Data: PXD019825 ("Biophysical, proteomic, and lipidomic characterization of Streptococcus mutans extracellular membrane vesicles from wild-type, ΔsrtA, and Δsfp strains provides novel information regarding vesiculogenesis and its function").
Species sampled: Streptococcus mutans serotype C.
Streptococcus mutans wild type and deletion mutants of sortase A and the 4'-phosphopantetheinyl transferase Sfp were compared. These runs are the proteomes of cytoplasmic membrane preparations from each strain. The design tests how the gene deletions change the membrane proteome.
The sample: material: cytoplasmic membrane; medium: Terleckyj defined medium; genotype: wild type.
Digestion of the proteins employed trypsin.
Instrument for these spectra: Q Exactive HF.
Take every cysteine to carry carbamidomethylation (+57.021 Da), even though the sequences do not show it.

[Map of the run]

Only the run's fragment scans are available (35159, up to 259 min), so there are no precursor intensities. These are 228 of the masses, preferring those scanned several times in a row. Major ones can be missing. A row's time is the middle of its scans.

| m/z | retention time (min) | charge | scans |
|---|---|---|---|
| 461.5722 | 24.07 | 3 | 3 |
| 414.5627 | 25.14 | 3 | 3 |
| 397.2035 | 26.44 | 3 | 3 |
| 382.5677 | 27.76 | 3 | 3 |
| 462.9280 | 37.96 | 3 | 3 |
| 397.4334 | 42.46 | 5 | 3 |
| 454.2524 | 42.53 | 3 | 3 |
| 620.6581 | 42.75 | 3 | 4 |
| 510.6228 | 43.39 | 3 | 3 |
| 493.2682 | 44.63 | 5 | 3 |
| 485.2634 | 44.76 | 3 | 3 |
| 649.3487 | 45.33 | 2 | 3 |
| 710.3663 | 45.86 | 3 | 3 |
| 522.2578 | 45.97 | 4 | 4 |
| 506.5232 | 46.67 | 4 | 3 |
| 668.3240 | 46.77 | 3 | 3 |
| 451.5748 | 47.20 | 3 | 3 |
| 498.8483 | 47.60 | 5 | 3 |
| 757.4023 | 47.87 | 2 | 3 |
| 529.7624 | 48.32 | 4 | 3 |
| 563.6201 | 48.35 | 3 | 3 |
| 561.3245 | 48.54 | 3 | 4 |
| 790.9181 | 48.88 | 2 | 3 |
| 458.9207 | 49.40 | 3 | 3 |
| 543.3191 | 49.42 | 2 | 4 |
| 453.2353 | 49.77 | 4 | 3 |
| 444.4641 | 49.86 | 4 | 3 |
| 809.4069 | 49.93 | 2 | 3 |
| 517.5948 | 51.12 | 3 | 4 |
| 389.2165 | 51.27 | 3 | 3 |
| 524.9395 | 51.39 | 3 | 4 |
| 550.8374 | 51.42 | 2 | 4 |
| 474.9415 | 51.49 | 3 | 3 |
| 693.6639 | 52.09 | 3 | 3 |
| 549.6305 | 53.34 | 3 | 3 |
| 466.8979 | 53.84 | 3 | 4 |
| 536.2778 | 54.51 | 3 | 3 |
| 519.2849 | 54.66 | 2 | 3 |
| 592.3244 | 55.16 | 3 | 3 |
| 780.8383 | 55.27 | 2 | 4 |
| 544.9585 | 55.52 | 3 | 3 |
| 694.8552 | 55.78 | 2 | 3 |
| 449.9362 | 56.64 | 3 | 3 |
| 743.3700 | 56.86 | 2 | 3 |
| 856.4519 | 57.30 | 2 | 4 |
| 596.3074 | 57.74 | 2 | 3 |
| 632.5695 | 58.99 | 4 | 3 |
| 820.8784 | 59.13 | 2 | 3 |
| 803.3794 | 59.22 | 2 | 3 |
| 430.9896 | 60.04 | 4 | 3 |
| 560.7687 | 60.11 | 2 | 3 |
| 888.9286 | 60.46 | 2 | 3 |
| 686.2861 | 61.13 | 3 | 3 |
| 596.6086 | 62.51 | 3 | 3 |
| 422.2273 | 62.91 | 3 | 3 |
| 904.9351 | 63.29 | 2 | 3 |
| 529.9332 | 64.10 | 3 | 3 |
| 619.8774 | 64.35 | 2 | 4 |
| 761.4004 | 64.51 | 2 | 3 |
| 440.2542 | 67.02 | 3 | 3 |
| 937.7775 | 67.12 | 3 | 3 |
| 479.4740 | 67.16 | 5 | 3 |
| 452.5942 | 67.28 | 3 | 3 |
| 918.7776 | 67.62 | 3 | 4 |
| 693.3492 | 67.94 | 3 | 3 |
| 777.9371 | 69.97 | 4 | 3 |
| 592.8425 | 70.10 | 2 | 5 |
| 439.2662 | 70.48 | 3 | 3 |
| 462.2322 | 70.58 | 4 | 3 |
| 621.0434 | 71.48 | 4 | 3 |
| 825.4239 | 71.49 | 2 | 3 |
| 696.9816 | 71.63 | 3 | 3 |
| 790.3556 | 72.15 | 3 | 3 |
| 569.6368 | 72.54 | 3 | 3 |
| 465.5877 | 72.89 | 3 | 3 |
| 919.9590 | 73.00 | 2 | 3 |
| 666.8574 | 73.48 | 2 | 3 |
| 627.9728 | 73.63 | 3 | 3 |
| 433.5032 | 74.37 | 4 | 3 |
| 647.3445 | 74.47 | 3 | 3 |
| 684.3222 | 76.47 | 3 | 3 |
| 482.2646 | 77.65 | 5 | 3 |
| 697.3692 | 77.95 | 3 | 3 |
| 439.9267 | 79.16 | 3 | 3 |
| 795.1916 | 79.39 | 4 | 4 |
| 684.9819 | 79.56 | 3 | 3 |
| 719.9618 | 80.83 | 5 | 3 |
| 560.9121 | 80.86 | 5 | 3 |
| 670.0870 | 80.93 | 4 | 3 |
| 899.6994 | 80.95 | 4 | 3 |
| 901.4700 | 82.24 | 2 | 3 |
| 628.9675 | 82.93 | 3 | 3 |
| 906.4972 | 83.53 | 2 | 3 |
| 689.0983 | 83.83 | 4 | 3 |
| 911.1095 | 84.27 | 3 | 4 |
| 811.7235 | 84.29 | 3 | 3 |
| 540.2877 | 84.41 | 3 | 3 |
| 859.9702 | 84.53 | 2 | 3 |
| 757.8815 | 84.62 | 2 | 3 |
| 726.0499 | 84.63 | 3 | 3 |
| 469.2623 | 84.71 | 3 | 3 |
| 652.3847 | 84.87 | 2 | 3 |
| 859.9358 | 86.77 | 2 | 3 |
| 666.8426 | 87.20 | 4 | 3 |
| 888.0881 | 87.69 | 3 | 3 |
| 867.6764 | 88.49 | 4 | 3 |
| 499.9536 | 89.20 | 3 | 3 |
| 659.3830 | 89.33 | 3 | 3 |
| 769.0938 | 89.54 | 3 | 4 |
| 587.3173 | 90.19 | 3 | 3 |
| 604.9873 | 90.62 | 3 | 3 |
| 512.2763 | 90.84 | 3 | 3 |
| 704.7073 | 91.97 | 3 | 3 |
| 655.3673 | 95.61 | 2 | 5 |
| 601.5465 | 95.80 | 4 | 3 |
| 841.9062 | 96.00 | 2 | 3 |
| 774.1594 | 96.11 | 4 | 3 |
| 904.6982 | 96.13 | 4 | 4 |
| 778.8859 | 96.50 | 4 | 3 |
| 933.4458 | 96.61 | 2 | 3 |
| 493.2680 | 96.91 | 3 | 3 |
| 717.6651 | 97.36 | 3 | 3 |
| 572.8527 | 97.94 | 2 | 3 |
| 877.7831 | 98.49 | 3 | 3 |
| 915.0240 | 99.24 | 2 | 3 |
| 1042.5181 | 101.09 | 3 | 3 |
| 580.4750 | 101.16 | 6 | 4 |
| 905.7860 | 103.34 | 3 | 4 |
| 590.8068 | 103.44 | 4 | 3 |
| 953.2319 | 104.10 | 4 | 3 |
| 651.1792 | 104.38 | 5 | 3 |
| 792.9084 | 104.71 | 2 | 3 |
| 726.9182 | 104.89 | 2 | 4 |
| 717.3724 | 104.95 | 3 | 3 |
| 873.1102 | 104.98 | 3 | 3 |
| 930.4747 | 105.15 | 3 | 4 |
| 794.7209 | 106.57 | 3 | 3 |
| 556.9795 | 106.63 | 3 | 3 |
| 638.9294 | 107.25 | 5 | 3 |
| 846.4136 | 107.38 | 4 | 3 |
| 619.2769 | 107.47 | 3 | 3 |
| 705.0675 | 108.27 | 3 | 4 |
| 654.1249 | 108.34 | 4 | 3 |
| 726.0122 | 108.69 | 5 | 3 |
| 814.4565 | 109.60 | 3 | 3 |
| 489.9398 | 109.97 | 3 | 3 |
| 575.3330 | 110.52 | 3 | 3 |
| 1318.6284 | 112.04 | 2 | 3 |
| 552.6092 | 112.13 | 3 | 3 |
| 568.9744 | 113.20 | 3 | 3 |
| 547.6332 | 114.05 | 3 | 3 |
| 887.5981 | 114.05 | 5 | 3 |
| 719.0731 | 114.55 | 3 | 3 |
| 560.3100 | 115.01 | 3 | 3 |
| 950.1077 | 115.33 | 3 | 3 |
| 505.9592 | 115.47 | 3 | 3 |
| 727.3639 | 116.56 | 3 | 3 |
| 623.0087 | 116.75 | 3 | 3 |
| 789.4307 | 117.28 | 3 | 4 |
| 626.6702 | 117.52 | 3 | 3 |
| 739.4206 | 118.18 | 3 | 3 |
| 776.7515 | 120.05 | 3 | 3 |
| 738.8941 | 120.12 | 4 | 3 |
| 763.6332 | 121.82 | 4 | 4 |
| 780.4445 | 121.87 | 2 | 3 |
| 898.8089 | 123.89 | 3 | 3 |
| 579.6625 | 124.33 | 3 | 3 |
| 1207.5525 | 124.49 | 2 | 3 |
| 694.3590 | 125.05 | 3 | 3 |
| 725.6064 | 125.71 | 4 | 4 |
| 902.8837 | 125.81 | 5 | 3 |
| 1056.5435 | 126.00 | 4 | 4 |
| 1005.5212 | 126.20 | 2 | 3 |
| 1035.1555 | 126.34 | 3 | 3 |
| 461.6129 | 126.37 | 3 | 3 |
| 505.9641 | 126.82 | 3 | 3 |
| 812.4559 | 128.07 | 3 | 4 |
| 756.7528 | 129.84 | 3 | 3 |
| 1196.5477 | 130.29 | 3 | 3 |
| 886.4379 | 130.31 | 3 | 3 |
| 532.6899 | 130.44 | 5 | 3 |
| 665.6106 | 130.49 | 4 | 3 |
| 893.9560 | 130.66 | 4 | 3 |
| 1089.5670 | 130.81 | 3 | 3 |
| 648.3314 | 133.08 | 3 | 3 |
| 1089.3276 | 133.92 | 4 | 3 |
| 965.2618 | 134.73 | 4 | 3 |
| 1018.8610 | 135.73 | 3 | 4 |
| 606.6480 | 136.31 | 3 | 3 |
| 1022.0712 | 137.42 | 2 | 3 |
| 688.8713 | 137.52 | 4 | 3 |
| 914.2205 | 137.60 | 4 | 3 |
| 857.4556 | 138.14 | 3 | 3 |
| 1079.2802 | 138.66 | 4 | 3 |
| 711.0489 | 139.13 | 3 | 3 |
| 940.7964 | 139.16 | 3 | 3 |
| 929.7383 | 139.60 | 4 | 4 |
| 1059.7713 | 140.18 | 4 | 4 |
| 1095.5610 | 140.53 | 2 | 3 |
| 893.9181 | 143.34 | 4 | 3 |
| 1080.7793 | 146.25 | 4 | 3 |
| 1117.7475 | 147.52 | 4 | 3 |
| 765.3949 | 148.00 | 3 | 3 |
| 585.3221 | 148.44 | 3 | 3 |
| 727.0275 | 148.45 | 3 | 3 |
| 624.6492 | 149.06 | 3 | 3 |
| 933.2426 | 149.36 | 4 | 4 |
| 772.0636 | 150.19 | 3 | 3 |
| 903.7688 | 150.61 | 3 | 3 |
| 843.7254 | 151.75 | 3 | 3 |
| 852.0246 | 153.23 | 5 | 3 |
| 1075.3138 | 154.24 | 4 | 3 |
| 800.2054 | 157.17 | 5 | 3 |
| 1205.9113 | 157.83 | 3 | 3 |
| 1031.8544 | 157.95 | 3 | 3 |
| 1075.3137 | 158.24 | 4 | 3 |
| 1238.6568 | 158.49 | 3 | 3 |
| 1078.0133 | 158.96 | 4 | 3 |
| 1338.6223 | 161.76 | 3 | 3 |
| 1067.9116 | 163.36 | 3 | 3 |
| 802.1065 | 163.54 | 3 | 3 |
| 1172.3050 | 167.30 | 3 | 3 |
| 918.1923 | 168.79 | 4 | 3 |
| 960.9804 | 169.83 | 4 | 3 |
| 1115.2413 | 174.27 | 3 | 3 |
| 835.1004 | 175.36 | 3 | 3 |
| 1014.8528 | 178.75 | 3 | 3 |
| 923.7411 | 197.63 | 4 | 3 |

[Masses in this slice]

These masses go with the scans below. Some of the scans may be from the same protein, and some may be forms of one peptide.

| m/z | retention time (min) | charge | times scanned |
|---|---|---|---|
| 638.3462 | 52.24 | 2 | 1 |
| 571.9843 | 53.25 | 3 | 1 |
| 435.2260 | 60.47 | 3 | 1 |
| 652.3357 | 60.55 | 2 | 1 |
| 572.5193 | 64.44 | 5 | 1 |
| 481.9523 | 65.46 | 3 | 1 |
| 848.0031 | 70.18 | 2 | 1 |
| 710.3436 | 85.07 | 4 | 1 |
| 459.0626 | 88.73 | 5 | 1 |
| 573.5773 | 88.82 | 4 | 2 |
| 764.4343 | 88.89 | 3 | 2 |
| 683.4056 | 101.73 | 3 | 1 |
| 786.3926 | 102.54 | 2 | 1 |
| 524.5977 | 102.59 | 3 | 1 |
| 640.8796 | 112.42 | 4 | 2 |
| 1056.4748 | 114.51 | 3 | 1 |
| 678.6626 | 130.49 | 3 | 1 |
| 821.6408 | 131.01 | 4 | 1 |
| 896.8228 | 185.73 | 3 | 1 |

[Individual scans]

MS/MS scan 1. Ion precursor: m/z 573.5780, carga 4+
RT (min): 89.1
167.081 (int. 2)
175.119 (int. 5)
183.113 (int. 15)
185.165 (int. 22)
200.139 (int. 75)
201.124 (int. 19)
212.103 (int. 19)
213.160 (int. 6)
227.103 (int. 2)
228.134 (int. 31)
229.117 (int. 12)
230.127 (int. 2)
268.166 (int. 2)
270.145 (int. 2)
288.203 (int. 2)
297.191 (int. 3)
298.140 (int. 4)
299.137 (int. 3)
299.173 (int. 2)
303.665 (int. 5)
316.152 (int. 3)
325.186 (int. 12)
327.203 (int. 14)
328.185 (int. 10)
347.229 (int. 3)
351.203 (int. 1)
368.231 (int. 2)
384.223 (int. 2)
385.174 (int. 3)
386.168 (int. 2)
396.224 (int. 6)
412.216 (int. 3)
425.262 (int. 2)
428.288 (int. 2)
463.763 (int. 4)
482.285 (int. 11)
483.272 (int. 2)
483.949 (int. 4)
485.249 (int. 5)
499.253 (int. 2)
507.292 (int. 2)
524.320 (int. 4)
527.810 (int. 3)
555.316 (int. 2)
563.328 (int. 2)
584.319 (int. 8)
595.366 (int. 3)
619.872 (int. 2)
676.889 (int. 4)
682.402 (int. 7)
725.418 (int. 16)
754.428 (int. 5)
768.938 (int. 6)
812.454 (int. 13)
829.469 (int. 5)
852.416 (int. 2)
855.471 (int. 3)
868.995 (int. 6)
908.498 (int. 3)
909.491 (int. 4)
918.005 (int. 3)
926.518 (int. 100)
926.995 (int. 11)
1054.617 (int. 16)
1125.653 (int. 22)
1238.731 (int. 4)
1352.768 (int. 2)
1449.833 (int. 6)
Peak assignments:
y1: 175.12
internal LS-H2O: 183.11
internal IV-CO: 185.17
a2: 200.14
internal LS: 201.12
internal PN: 212.10
internal IV: 213.16
b2: 228.13
internal ID: 229.12
y2: 288.20
internal AKP: 297.19
internal DLS-H2O: 298.14
internal SPN: 299.14
internal NIA: 299.17
internal DLS: 316.15
internal PNI: 325.19
b3: 327.20
internal VID: 328.19
internal SSPN: 386.17
internal PNIA: 396.22
internal SPNI: 412.22
y3: 425.26
y8++: 463.76
y4: 482.29
y13+++: 483.95
internal PNIAK: 524.32
y9++: 527.81
b5: 555.32
y10++: 563.33
y5: 595.37
y11++: 619.87
y12++: 676.89
y6: 682.40
y13++: 725.42
y14++: 768.94
y15++: 812.45
y7: 829.47
y16++: 869.00
y8-H2O: 908.50
y8-NH3: 909.49
y17-NH3++: 918.01
y8: 926.52
y9: 1054.62
y10: 1125.65
y11: 1238.73
y12: 1352.77
y13: 1449.83
Candidates: {"NIVIDLSSPNIAKPFSIGHLR": "99%"}
Protein: Arginine--tRNA ligase (argS, Q8DRW2)

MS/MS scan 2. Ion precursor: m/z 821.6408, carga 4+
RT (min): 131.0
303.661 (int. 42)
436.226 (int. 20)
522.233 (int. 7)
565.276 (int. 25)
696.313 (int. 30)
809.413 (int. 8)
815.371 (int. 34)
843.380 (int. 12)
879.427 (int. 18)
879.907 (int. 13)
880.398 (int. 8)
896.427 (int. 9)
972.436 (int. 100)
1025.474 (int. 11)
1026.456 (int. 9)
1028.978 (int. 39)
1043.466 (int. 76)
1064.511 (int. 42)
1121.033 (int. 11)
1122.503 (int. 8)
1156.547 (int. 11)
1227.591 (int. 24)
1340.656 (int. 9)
Peak assignments:
y3: 436.23
b9++: 522.23
y4: 565.28
y5: 696.31
y6: 809.41
y12++: 815.37
b7: 843.38
y7: 896.43
b8: 972.44
y8: 1025.47
b9-NH3: 1026.46
y15++: 1028.98
b9: 1043.47
y16++: 1064.51
y17++: 1121.03
y9-H2O: 1122.50
b10: 1156.55
b11: 1227.59
b12: 1340.66
Candidates: {"KLENNDEEALALWQWFRDESLMEFNR": "99%"}
Protein: Arginine--tRNA ligase (argS, Q8DRW2)

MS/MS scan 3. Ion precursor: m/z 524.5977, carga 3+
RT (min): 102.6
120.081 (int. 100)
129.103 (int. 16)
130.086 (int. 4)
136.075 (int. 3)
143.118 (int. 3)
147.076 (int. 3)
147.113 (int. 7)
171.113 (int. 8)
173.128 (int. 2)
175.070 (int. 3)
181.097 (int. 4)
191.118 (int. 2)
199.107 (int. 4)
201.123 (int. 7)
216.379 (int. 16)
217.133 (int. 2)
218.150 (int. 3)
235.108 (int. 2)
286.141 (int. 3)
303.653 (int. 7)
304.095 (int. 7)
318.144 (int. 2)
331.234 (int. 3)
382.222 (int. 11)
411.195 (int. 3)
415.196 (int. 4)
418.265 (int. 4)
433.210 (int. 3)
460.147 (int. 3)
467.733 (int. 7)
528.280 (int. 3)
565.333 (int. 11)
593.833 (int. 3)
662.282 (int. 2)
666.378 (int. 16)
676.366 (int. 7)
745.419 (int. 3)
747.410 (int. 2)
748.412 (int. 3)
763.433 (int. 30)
Peak assignments:
imm F: 120.08
y1-H2O: 129.10
y1-NH3: 130.09
a2: 147.08
y1: 147.11
internal PT-CO: 171.11
b2: 175.07
internal PT-H2O: 181.10
internal PT: 199.11
y2-NH3: 201.12
y2: 218.15
internal FS: 235.11
internal GDL: 286.14
internal MGD: 304.10
y3: 331.23
y7++: 382.22
y4: 418.27
internal PTFS: 433.21
b5-H2O: 460.15
y5: 565.33
b7: 662.28
y6: 666.38
y7-H2O: 745.42
y7: 763.43
Candidates: {"SSMGDLAFPTFSLAK": "99%"}
Protein: Arginine--tRNA ligase (argS, Q8DRW2)

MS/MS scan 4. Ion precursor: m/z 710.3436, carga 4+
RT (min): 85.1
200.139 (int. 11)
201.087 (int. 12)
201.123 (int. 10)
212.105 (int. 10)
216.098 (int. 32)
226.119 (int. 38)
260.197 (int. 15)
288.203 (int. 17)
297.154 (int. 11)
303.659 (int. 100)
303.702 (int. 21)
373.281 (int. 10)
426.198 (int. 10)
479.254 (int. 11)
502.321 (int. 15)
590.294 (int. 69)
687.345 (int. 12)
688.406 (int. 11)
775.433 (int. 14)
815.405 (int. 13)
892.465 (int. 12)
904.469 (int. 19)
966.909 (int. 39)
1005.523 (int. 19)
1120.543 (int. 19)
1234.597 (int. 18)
Peak assignments:
b2: 200.14
internal AE: 201.09
internal QP: 226.12
y2: 260.20
b3-H2O: 297.15
y3: 373.28
y4: 502.32
b5: 590.29
b6: 687.35
y5: 688.41
y6: 775.43
b7: 815.41
y7: 904.47
y8: 1005.52
y9: 1120.54
y10: 1234.60
Candidates: {"KAN(+0.98)FQPQAAENYQLNDTESWEIIK": "50%", "KANFQ(+0.98)PQAAENYQLNDTESWEIIK": "40%"}
The peaks do not settle the modification site.
Protein: a variant or close relative of Arginine--tRNA ligase (argS, Q8DRW2)

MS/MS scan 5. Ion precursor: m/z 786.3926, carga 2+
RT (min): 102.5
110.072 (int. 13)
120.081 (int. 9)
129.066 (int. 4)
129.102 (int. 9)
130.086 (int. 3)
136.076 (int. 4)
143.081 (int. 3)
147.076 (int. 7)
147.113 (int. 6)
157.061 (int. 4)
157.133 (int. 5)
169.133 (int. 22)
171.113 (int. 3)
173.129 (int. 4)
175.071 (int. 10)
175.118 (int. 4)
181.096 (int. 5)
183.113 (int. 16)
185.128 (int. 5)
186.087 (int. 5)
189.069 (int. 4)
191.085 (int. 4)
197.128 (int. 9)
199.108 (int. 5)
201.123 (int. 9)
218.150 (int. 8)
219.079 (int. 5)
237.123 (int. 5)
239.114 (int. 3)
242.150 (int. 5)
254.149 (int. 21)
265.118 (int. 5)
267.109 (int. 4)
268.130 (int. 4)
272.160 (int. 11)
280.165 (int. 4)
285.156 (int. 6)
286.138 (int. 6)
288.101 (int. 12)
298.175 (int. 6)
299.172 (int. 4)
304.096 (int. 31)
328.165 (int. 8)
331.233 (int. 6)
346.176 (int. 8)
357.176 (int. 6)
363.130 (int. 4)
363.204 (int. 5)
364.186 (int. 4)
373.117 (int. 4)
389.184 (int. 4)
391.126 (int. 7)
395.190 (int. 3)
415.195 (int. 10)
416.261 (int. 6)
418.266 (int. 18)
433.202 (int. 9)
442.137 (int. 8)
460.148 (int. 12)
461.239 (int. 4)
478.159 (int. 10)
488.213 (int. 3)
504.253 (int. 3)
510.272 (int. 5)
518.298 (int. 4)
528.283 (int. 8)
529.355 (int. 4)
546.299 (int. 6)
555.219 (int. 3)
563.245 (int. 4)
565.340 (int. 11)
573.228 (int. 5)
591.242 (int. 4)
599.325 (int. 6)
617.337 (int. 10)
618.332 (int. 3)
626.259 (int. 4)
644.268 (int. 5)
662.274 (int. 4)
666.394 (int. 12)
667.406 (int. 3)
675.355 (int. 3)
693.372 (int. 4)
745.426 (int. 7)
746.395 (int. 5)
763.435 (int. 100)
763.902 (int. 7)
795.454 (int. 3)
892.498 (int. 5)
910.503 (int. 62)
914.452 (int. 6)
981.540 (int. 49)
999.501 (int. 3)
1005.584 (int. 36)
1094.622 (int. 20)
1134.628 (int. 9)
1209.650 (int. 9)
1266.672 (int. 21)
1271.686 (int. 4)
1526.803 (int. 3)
Same neutral mass as scan 3, in a different charge state and at about the same time. The peaks in common include that scan's b2, b7, y1, y2, y3, y4 and y7.
Peak assignments:
imm F: 120.08
y1-H2O: 129.10
y1-NH3: 130.09
a2: 147.08
y1: 147.11
b2-H2O: 157.06
internal LA-CO: 157.13
internal PT-CO: 171.11
b2: 175.07
internal PT-H2O: 181.10
internal LA: 185.13
internal MG: 189.07
internal SM-CO: 191.09
internal PT: 199.11
y2-NH3: 201.12
y2: 218.15
internal SM: 219.08
internal GDL: 286.14
b3-H2O: 288.10
internal MGD: 304.10
internal FPT-H2O: 328.17
y3: 331.23
internal FPT: 346.18
internal GDLA: 357.18
b4: 363.13
internal SMGD: 391.13
y4: 418.27
b5-H2O: 460.15
b5: 478.16
a6: 563.25
b6-H2O: 573.23
b6: 591.24
b7-H2O: 644.27
b7: 662.27
y7-H2O: 745.43
y7: 763.44
y8-H2O: 892.50
y8: 910.50
y9: 981.54
y10: 1094.62
y11: 1209.65
y12: 1266.67
Candidates: {"SSMGDLAFPTFSLAK": "99%"}
Protein: Arginine--tRNA ligase (argS, Q8DRW2)
Probably mixed in: LSALQGVPVTYVFTHDSIAVGEDGPTHEPIEHLAGLR (5+, m/z 786.01): y1 175.12, b3 272.16, y4 416.26, y9 1005.58, y10 1134.63, y11 1271.69, y14 1526.80

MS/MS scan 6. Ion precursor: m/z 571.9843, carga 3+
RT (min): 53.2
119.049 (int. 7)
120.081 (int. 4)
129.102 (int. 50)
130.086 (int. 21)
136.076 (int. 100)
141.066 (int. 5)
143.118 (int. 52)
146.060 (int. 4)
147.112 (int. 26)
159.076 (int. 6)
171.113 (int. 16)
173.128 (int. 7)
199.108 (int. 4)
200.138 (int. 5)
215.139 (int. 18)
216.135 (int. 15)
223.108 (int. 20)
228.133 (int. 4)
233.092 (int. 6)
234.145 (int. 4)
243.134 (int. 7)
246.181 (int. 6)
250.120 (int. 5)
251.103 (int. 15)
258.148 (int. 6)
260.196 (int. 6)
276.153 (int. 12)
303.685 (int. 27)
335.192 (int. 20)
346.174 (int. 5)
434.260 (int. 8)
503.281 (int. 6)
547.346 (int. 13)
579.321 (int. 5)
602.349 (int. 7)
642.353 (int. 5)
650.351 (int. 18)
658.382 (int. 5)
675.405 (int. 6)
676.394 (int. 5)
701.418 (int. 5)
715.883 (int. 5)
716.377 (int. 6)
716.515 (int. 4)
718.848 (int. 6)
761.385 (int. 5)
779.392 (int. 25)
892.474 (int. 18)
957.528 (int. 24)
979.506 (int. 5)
Peak assignments:
y1-H2O: 129.10
y1-NH3: 130.09
a2: 143.12
y1: 147.11
b2: 171.11
y2-H2O: 258.15
y2: 276.15
y4: 503.28
y5: 602.35
y12-H2O++: 642.35
y6: 701.42
y13++: 715.88
y9: 957.53
Candidates: {"GLLEESKGAQVVNLEK": "99%"}
Protein: Arginine--tRNA ligase (argS, Q8DRW2)
Probably mixed in: GEGTTIDGGSYQLVTSK (3+, m/z 571.62): y2 234.15, y3 335.19, y4 434.26, y5 547.35, y6 675.41

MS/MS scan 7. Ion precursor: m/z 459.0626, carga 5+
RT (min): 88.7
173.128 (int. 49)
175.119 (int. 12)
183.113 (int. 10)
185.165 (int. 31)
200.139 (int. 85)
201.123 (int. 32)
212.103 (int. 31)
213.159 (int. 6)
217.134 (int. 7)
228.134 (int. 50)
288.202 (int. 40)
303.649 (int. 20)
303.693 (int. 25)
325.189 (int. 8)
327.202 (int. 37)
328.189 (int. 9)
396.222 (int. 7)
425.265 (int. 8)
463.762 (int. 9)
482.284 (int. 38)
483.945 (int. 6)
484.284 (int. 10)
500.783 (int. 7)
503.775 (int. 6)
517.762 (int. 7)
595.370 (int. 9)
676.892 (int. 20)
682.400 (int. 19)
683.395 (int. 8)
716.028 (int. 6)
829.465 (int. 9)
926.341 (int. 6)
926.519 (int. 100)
Same neutral mass as scan 1, in a different charge state and at about the same time. Shared peaks include that scan's y4, y5, y6, y7, y8, y8++, y12++ and y13+++.
Peak assignments:
internal LS-CO: 173.13
y1: 175.12
internal LS-H2O: 183.11
internal IV-CO: 185.17
a2: 200.14
internal LS: 201.12
internal PN: 212.10
internal IV: 213.16
b2: 228.13
y2: 288.20
internal PNI: 325.19
b3: 327.20
internal PNIA: 396.22
y3: 425.27
y8++: 463.76
y4: 482.28
y13+++: 483.95
y13+++ 13C: 484.28
y5: 595.37
y12++: 676.89
y6: 682.40
b13++: 683.40
y7: 829.47
y8: 926.52
Candidates: {"NIVIDLSSPNIAKPFSIGHLR": "99%"}
Protein: Arginine--tRNA ligase (argS, Q8DRW2)

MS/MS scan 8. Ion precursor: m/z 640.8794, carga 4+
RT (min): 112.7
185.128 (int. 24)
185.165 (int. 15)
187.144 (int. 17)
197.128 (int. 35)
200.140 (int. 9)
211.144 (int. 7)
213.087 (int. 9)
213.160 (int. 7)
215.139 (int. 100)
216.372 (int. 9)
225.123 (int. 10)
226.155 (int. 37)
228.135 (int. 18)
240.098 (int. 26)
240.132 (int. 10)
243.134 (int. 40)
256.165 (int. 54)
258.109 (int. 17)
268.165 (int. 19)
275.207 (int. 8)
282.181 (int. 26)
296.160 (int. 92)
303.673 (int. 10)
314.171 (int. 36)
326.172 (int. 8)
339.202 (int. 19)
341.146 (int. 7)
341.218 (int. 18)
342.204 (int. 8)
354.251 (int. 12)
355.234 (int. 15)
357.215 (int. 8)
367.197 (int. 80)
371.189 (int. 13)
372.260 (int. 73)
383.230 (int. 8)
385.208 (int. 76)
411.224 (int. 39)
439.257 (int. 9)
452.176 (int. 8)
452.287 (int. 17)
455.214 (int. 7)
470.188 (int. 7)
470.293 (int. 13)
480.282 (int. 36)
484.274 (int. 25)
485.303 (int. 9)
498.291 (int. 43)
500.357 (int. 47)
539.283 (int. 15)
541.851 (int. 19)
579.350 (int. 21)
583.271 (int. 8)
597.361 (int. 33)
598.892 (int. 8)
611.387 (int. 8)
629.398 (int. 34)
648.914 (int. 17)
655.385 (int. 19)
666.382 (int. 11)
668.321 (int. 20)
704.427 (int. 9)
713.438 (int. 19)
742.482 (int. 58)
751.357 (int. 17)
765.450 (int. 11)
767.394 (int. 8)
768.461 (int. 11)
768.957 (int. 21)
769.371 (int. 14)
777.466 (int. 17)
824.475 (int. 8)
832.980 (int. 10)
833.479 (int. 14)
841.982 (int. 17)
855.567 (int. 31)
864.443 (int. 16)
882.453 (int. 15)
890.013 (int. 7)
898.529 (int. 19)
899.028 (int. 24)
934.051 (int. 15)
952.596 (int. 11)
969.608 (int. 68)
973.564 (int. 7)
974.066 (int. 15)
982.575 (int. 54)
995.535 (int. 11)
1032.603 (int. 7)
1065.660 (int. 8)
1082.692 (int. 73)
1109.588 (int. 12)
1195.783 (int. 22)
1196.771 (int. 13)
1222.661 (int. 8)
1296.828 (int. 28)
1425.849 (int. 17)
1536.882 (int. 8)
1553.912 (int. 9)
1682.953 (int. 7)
Peak assignments:
internal IA: 185.13
internal IV-CO: 185.17
internal VP: 197.13
internal LN-CO: 200.14
internal IV: 213.16
a2: 215.14
b2-H2O: 225.12
internal KP: 226.16
internal LN: 228.14
internal EQ-H2O: 240.10
b2: 243.13
internal IAA: 256.17
internal EQ: 258.11
internal VPA: 268.17
y2: 275.21
internal PAL: 282.18
b3-H2O: 296.16
b3: 314.17
internal ILN: 341.22
y3-H2O: 354.25
y3-NH3: 355.23
a4: 357.22
b4-H2O: 367.20
internal LEQ: 371.19
y3: 372.26
b4: 385.21
internal PALE: 411.22
a5: 470.29
b5-H2O: 480.28
y8++: 485.30
b5: 498.29
y4: 500.36
internal PALEQ: 539.28
y9++: 541.85
b6-H2O: 579.35
b6: 597.36
y5-H2O: 611.39
y5: 629.40
y11++: 648.91
y17+++: 655.39
internal PALEQE: 668.32
y12-H2O++: 704.43
y12++: 713.44
y6: 742.48
b8: 765.45
y13-H2O++: 768.46
y13-NH3++: 768.96
y13++: 777.47
y14-H2O++: 832.98
y14-NH3++: 833.48
y14++: 841.98
y7: 855.57
y15-NH3++: 890.01
y15++: 898.53
y15++ 13C: 899.03
y16++: 934.05
y8: 969.61
y17-H2O++: 973.56
y17-NH3++: 974.07
y17++: 982.58
y9-NH3: 1065.66
y9: 1082.69
y10: 1195.78
y11: 1296.83
y13: 1553.91
y14: 1682.95
Candidates: {"EIAAIVPALEQETILNLLEKPKK": "99%"}
Protein: Arginine--tRNA ligase (argS, Q8DRW2)

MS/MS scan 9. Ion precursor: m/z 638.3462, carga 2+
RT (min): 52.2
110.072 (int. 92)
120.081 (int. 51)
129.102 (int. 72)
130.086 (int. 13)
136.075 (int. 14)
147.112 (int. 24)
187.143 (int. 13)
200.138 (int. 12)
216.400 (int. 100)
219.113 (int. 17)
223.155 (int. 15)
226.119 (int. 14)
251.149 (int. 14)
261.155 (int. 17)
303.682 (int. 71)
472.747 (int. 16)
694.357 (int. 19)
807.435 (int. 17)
Peak assignments:
imm H: 110.07
imm F: 120.08
y1-H2O: 129.10
y1-NH3: 130.09
y1: 147.11
b2: 219.11
internal IH-CO: 223.16
internal IH: 251.15
y2: 261.16
y8++: 472.75
y6: 694.36
y7: 807.44
Candidates: {"FAIHLAQSFNK": "99%"}
Protein: Arginine--tRNA ligase (argS, Q8DRW2)

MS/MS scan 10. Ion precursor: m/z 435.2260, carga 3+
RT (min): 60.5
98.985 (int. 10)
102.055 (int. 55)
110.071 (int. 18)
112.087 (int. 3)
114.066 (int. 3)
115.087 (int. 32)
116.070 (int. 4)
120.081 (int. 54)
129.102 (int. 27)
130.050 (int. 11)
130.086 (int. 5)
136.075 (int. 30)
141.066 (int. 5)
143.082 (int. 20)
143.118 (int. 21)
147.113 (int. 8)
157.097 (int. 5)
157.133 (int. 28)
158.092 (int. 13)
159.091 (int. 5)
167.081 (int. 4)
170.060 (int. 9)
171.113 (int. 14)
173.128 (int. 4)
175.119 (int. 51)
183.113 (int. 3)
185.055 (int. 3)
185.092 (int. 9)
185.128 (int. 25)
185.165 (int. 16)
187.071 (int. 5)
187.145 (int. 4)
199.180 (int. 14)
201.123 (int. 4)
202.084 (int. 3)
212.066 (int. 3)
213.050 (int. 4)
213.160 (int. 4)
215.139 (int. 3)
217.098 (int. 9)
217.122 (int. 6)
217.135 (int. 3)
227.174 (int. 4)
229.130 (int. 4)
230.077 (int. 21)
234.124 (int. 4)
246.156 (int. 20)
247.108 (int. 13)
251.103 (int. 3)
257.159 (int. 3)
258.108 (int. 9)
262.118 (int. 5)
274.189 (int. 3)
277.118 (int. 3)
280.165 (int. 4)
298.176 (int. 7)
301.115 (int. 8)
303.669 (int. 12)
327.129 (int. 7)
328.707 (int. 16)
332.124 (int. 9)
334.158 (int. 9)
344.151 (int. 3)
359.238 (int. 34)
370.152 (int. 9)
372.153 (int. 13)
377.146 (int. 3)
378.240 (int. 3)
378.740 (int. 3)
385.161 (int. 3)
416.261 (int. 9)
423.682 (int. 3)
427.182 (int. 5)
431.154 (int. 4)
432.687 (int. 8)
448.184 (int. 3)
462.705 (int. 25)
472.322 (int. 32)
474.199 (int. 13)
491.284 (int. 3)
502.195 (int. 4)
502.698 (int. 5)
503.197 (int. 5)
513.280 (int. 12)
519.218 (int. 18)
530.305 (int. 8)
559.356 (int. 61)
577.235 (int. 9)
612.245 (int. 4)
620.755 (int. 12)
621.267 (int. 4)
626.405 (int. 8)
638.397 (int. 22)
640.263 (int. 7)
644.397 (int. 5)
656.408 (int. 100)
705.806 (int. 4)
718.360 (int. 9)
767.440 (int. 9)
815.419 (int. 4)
Peak assignments:
imm E: 102.06
imm R-NH3: 112.09
a2: 115.09
imm F: 120.08
b2: 143.08
internal PS-CO: 157.10
internal IA-CO: 157.13
y1-NH3: 158.09
internal PS-H2O: 167.08
internal SL-CO: 173.13
y1: 175.12
internal SL-H2O: 183.11
internal PS: 185.09
internal IA: 185.13
internal AD: 187.07
internal LI-CO: 199.18
internal SL: 201.12
internal DN-CO: 202.08
internal LI: 227.17
y2-NH3: 229.13
internal DN: 230.08
internal NF-CO: 234.12
y2: 246.16
b3: 258.11
internal NF: 262.12
internal FE: 277.12
internal PSL-H2O: 280.17
internal PSL: 298.18
internal ADN: 301.12
y6++: 328.71
y3: 359.24
b4: 372.15
internal DNF: 377.15
internal ADNF: 448.18
y4: 472.32
b5-NH3: 502.20
b5: 519.22
y5: 559.36
y6-H2O: 638.40
y6: 656.41
y7-H2O: 767.44
Candidates: {"AADNFEPSLIAR": "99%"}
Protein: Arginine--tRNA ligase (argS, Q8DRW2)

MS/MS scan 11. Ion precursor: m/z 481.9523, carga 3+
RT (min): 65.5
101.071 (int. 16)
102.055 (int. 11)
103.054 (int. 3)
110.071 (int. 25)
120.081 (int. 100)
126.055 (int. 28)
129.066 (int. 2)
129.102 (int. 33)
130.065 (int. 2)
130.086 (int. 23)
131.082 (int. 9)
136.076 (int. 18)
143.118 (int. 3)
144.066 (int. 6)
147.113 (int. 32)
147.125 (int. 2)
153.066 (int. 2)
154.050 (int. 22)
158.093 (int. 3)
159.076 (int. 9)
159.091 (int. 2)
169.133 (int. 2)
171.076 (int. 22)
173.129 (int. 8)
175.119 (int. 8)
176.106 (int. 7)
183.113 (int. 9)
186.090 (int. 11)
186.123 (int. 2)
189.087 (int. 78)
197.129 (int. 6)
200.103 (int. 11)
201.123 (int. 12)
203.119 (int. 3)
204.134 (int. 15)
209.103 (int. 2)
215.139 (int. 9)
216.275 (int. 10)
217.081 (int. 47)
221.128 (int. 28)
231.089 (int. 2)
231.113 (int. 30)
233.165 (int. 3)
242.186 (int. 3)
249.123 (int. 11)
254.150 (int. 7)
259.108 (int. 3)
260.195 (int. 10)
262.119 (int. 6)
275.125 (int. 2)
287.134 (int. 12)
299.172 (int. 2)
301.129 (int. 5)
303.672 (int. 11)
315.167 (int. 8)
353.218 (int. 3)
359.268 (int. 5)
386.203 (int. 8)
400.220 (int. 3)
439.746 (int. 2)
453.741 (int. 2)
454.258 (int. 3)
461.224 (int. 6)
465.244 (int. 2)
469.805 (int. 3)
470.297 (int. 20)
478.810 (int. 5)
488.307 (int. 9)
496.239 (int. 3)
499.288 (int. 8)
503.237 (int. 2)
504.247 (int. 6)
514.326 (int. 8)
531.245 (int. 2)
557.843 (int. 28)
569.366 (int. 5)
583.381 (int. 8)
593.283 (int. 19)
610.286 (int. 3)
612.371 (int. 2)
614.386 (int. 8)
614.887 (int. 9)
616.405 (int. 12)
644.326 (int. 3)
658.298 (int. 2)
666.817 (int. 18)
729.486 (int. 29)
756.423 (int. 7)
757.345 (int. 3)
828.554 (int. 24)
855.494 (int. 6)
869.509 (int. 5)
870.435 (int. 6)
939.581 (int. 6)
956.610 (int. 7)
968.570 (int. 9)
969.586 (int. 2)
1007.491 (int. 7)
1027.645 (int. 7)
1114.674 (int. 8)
Peak assignments:
imm Q: 101.07
imm E: 102.06
y1-H2O: 129.10
y1-NH3: 130.09
y1: 147.11
a2: 189.09
b2: 217.08
y2-H2O: 242.19
y2: 260.20
internal SAQ: 287.13
internal AQV: 299.17
y3: 359.27
internal SAQV: 386.20
internal ISAQ: 400.22
y8-H2O++: 469.81
y4-H2O: 470.30
y8++: 478.81
y4: 488.31
y9++: 514.33
y10++: 557.84
y11++: 614.39
y11++ 13C: 614.89
y5: 616.41
y6: 729.49
y7: 828.55
y8-NH3: 939.58
y8: 956.61
y9: 1027.65
y10: 1114.67
Candidates: {"SEISAQVLKEVIK": "99%"}
Protein: Arginine--tRNA ligase (argS, Q8DRW2)
Probably mixed in: EFTFNAAHHLFNYEGK (4+, m/z 481.98): y2 204.13, y4 496.24, y5 610.29, y6 757.35, y7 870.44, y8 1007.49

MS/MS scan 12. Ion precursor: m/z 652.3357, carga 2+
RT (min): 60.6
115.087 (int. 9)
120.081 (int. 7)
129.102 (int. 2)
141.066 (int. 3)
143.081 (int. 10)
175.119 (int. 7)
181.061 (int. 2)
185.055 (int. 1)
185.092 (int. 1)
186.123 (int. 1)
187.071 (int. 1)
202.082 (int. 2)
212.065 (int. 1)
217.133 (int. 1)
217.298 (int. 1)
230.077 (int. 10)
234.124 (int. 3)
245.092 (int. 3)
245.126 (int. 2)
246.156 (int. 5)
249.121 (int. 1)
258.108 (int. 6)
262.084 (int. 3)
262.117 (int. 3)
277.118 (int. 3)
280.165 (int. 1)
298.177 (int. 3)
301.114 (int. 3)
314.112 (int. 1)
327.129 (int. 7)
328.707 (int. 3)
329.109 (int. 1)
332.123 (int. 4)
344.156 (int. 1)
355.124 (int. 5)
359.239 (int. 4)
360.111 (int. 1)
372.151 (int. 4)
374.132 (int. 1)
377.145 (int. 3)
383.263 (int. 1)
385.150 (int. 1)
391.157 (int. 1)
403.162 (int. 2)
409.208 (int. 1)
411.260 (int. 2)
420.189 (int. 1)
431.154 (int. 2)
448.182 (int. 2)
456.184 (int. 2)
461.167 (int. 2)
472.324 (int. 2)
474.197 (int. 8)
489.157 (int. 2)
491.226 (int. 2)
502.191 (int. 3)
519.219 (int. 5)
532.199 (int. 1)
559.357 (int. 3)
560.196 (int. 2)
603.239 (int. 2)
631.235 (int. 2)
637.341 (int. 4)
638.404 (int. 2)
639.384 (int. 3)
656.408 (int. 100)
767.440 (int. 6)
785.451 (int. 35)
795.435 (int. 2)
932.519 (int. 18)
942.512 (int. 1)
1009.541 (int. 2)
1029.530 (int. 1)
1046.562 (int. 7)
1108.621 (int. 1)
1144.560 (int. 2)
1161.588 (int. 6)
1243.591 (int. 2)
Same neutral mass as scan 10, in a different charge state and at about the same time. The peaks in common include scan 10's b5, y1, y2, y3, y4, y5, y6 and y6++.
Peak assignments:
a2: 115.09
imm F: 120.08
b2: 143.08
y1: 175.12
internal PS: 185.09
internal AD: 187.07
internal DN-CO: 202.08
internal DN: 230.08
internal NF-CO: 234.12
y2: 246.16
internal FE-CO: 249.12
b3: 258.11
internal NF: 262.12
internal FE: 277.12
internal PSL-H2O: 280.17
internal PSL: 298.18
internal ADN: 301.11
y6++: 328.71
a4: 344.16
b4-NH3: 355.12
y3: 359.24
b4: 372.15
internal DNF: 377.15
internal NFE: 391.16
internal PSLI: 411.26
internal ADNF: 448.18
y4: 472.32
a5: 491.23
b5-NH3: 502.19
b5: 519.22
y5: 559.36
b6-NH3: 631.24
y6-NH3: 639.38
y6: 656.41
y7-H2O: 767.44
y7: 785.45
y8: 932.52
y9-NH3: 1029.53
y9: 1046.56
y10-NH3: 1144.56
y10: 1161.59
Candidates: {"AADNFEPSLIAR": "99%"}
Protein: Arginine--tRNA ligase (argS, Q8DRW2)

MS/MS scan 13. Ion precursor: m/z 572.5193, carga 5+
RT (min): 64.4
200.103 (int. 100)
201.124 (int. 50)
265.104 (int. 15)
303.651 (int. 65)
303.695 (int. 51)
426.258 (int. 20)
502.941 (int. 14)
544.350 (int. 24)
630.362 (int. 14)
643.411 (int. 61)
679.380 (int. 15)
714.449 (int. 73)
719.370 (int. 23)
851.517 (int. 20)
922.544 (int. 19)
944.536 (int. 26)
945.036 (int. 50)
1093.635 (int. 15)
Peak assignments:
internal AQ: 200.10
b2: 201.12
y9++: 426.26
y6: 544.35
y7: 643.41
y8: 714.45
y9: 851.52
y10: 922.54
y19++: 944.54
y19++ 13C: 945.04
Candidates: {"SLAQIDTKNPDLVNKEAVAHAVGVGAIK": "90%"}
Protein: Arginine--tRNA ligase (argS, Q8DRW2)

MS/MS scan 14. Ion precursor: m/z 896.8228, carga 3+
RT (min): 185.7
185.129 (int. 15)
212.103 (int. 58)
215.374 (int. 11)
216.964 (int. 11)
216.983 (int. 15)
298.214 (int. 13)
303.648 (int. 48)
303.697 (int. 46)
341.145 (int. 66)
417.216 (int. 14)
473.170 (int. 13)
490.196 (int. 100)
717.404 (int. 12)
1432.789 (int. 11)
Peak assignments:
b2: 185.13
b3: 298.21
internal PNE: 341.15
y4-NH3: 473.17
y4: 490.20
b14: 1432.79
Candidates: {"LALSYATATVLKEALALLGVEAPNEM": "60%", "anything else": "40%"}
Protein: Arginine--tRNA ligase (argS, Q8DRW2), if the peptide is right

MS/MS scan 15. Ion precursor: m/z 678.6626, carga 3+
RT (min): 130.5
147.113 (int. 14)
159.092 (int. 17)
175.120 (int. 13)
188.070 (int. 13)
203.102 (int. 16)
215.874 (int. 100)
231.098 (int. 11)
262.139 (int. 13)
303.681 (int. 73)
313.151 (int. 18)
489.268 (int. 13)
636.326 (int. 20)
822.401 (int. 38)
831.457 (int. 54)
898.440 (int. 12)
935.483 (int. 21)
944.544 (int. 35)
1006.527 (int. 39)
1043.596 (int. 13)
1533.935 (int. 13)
Peak assignments:
imm W: 159.09
y1: 175.12
y4: 636.33
y5: 822.40
y6: 935.48
y7: 1006.53
Candidates: {"LENNDEEALALWQWFR": "90%"}
Protein: Arginine--tRNA ligase (argS, Q8DRW2)

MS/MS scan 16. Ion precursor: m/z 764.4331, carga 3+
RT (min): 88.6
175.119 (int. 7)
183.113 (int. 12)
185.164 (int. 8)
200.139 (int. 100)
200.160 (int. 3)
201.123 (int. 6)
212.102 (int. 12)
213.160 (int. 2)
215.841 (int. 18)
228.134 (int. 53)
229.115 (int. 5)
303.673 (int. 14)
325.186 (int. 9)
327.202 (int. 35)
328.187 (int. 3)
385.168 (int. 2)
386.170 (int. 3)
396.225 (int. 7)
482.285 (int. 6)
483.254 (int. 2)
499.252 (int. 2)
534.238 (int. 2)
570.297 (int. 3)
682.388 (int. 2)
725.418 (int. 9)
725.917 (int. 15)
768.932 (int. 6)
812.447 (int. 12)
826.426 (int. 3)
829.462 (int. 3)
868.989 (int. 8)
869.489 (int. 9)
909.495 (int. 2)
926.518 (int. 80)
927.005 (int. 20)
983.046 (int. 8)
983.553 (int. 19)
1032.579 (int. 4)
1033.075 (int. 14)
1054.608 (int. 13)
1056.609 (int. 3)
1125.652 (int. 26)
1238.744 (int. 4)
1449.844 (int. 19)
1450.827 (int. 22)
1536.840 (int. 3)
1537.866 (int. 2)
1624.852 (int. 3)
The same neutral mass as scan 7, at another charge and at about the same time. Shared peaks include scan 7's b2, b3, y1, y4, y6, y7 and y8.
Peak assignments:
y1: 175.12
internal LS-H2O: 183.11
internal IV-CO: 185.16
a2: 200.14
internal LS: 201.12
internal PN: 212.10
internal IV: 213.16
b2: 228.13
internal PNI: 325.19
b3: 327.20
internal VID: 328.19
internal PNIA: 396.23
y4: 482.29
y6: 682.39
y13++: 725.42
y13++ 13C: 725.92
y14++: 768.93
y15++: 812.45
y7: 829.46
y16++: 868.99
y16++ 13C: 869.49
y8-NH3: 909.50
y8: 926.52
y18++: 983.05
y18++ 13C: 983.55
y19++: 1032.58
y9: 1054.61
y10: 1125.65
y11: 1238.74
y13: 1449.84
y14: 1536.84
Candidates: {"NIVIDLSSPNIAKPFSIGHLR": "99%"}
Protein: Arginine--tRNA ligase (argS, Q8DRW2)

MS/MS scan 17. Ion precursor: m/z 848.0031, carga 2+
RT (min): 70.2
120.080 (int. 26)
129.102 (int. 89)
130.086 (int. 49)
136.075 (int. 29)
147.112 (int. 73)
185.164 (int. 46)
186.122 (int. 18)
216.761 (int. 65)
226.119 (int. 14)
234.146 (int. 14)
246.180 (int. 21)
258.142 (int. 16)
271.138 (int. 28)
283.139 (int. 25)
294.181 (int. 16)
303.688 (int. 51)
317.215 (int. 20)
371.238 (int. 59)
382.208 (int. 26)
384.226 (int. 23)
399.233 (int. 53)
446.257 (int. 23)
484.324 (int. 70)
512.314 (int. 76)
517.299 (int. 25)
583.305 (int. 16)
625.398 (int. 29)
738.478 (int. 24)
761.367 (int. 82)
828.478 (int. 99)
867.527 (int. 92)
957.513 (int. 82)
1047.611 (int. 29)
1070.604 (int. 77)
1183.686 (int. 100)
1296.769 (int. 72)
Peak assignments:
y1-H2O: 129.10
y1-NH3: 130.09
y1: 147.11
b2: 186.12
y2: 246.18
internal GNV: 271.14
b3-NH3: 283.14
y3: 317.22
a4: 371.24
b4-NH3: 382.21
b4: 399.23
y4: 446.26
a5: 484.32
b5: 512.31
y5: 517.30
internal PTIAEA: 583.31
b6: 625.40
b7: 738.48
y8: 828.48
b8: 867.53
y9: 957.51
b10-H2O: 1047.61
y10: 1070.60
y11: 1183.69
y12: 1296.77
Candidates: {"KGNVILLEPTIAEAVK": "99%"}
Protein: Arginine--tRNA ligase (argS, Q8DRW2)

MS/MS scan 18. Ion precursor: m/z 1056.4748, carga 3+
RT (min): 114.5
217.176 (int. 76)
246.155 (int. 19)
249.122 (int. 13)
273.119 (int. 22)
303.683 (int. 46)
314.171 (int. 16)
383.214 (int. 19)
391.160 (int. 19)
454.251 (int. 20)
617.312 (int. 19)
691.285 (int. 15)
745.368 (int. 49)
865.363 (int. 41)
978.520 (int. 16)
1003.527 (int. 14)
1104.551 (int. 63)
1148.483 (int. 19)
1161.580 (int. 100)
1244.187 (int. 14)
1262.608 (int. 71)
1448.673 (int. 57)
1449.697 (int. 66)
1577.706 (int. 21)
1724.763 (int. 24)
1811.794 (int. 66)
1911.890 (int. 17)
Peak assignments:
y2: 246.16
b3: 273.12
internal LEA: 314.17
y3: 383.21
y4: 454.25
y5: 617.31
y6: 745.37
y9: 1104.55
y10: 1161.58
y11: 1262.61
y13: 1448.67
y14: 1577.71
y15: 1724.76
y16: 1811.79
Candidates: {"TNGYDFDLEAMVSFEGETGPYVQYAHAR": "90%"}
Protein: Arginine--tRNA ligase (argS, Q8DRW2)

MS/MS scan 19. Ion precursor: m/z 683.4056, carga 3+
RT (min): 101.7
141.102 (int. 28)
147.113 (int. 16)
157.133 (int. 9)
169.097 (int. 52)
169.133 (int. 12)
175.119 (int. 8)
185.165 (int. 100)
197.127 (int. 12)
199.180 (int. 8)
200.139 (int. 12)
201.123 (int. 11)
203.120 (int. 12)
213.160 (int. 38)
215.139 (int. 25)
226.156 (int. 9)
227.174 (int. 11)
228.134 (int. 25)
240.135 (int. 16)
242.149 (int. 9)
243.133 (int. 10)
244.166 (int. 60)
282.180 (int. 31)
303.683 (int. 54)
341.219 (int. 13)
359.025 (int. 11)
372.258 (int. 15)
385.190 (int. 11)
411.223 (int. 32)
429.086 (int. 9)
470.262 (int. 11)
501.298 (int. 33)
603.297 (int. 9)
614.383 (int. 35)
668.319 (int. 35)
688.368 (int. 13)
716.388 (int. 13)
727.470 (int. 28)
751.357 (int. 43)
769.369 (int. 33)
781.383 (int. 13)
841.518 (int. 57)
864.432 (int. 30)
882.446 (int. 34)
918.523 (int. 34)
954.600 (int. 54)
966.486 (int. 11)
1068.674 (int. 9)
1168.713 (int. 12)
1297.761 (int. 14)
Peak assignments:
internal PA-CO: 141.10
y1: 147.11
internal PA: 169.10
internal VP-CO: 169.13
a2: 185.17
internal VP: 197.13
internal IL-CO: 199.18
internal LN-CO: 200.14
b2: 213.16
internal TI: 215.14
y2-H2O: 226.16
internal IL: 227.17
internal LN: 228.13
y4-H2O++: 242.15
internal LE: 243.13
y2: 244.17
internal PAL: 282.18
internal ILN: 341.22
y3: 372.26
internal PALE: 411.22
internal NLLE: 470.26
y4: 501.30
y5: 614.38
internal PALEQE: 668.32
y6: 727.47
y7: 841.52
y16++: 918.52
y8: 954.60
y10: 1168.71
y11: 1297.76
Candidates: {"IVPALEQETILNLLEKPK": "99%"}
Protein: Arginine--tRNA ligase (argS, Q8DRW2)

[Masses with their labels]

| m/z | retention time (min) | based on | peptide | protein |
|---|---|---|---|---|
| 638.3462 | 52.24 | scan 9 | FAIHLAQSFNK | argS |
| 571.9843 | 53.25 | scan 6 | GLLEESKGAQVVNLEK | argS |
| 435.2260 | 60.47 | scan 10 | AADNFEPSLIAR | argS |
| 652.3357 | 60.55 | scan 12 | AADNFEPSLIAR | argS |
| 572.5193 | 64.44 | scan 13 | SLAQIDTKNPDLVNKEAVAHAVGVGAIK | argS |
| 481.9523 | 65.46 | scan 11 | SEISAQVLKEVIK | argS |
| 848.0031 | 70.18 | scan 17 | KGNVILLEPTIAEAVK | argS |
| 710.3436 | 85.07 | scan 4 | KAN(+0.98)FQPQAAENYQLNDTESWEIIK (site uncertain) | a variant or close relative of argS |
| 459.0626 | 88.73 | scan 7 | NIVIDLSSPNIAKPFSIGHLR | argS |
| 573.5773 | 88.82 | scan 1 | NIVIDLSSPNIAKPFSIGHLR | argS |
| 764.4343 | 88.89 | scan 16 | NIVIDLSSPNIAKPFSIGHLR | argS |
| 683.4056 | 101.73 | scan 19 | IVPALEQETILNLLEKPK | argS |
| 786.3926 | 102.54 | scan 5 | SSMGDLAFPTFSLAK | argS |
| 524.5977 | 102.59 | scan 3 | SSMGDLAFPTFSLAK | argS |
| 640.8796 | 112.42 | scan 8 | EIAAIVPALEQETILNLLEKPKK | argS |
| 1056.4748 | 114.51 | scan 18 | TNGYDFDLEAMVSFEGETGPYVQYAHAR | argS |
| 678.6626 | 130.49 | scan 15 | LENNDEEALALWQWFR | argS |
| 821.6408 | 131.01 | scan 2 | KLENNDEEALALWQWFRDESLMEFNR | argS |
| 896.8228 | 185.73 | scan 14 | LALSYATATVLKEALALLGVEAPNEM (uncertain) | argS, if the peptide is right |

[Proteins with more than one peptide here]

- Scans 1, 2, 3, 4, 5, 6, 7, 8, 9, 10, 11, 12, 13, 15, 16, 17, 18 and 19: 14 peptides of Arginine--tRNA ligase (argS, Q8DRW2) or of its close relatives. Scan 14 may belong here too.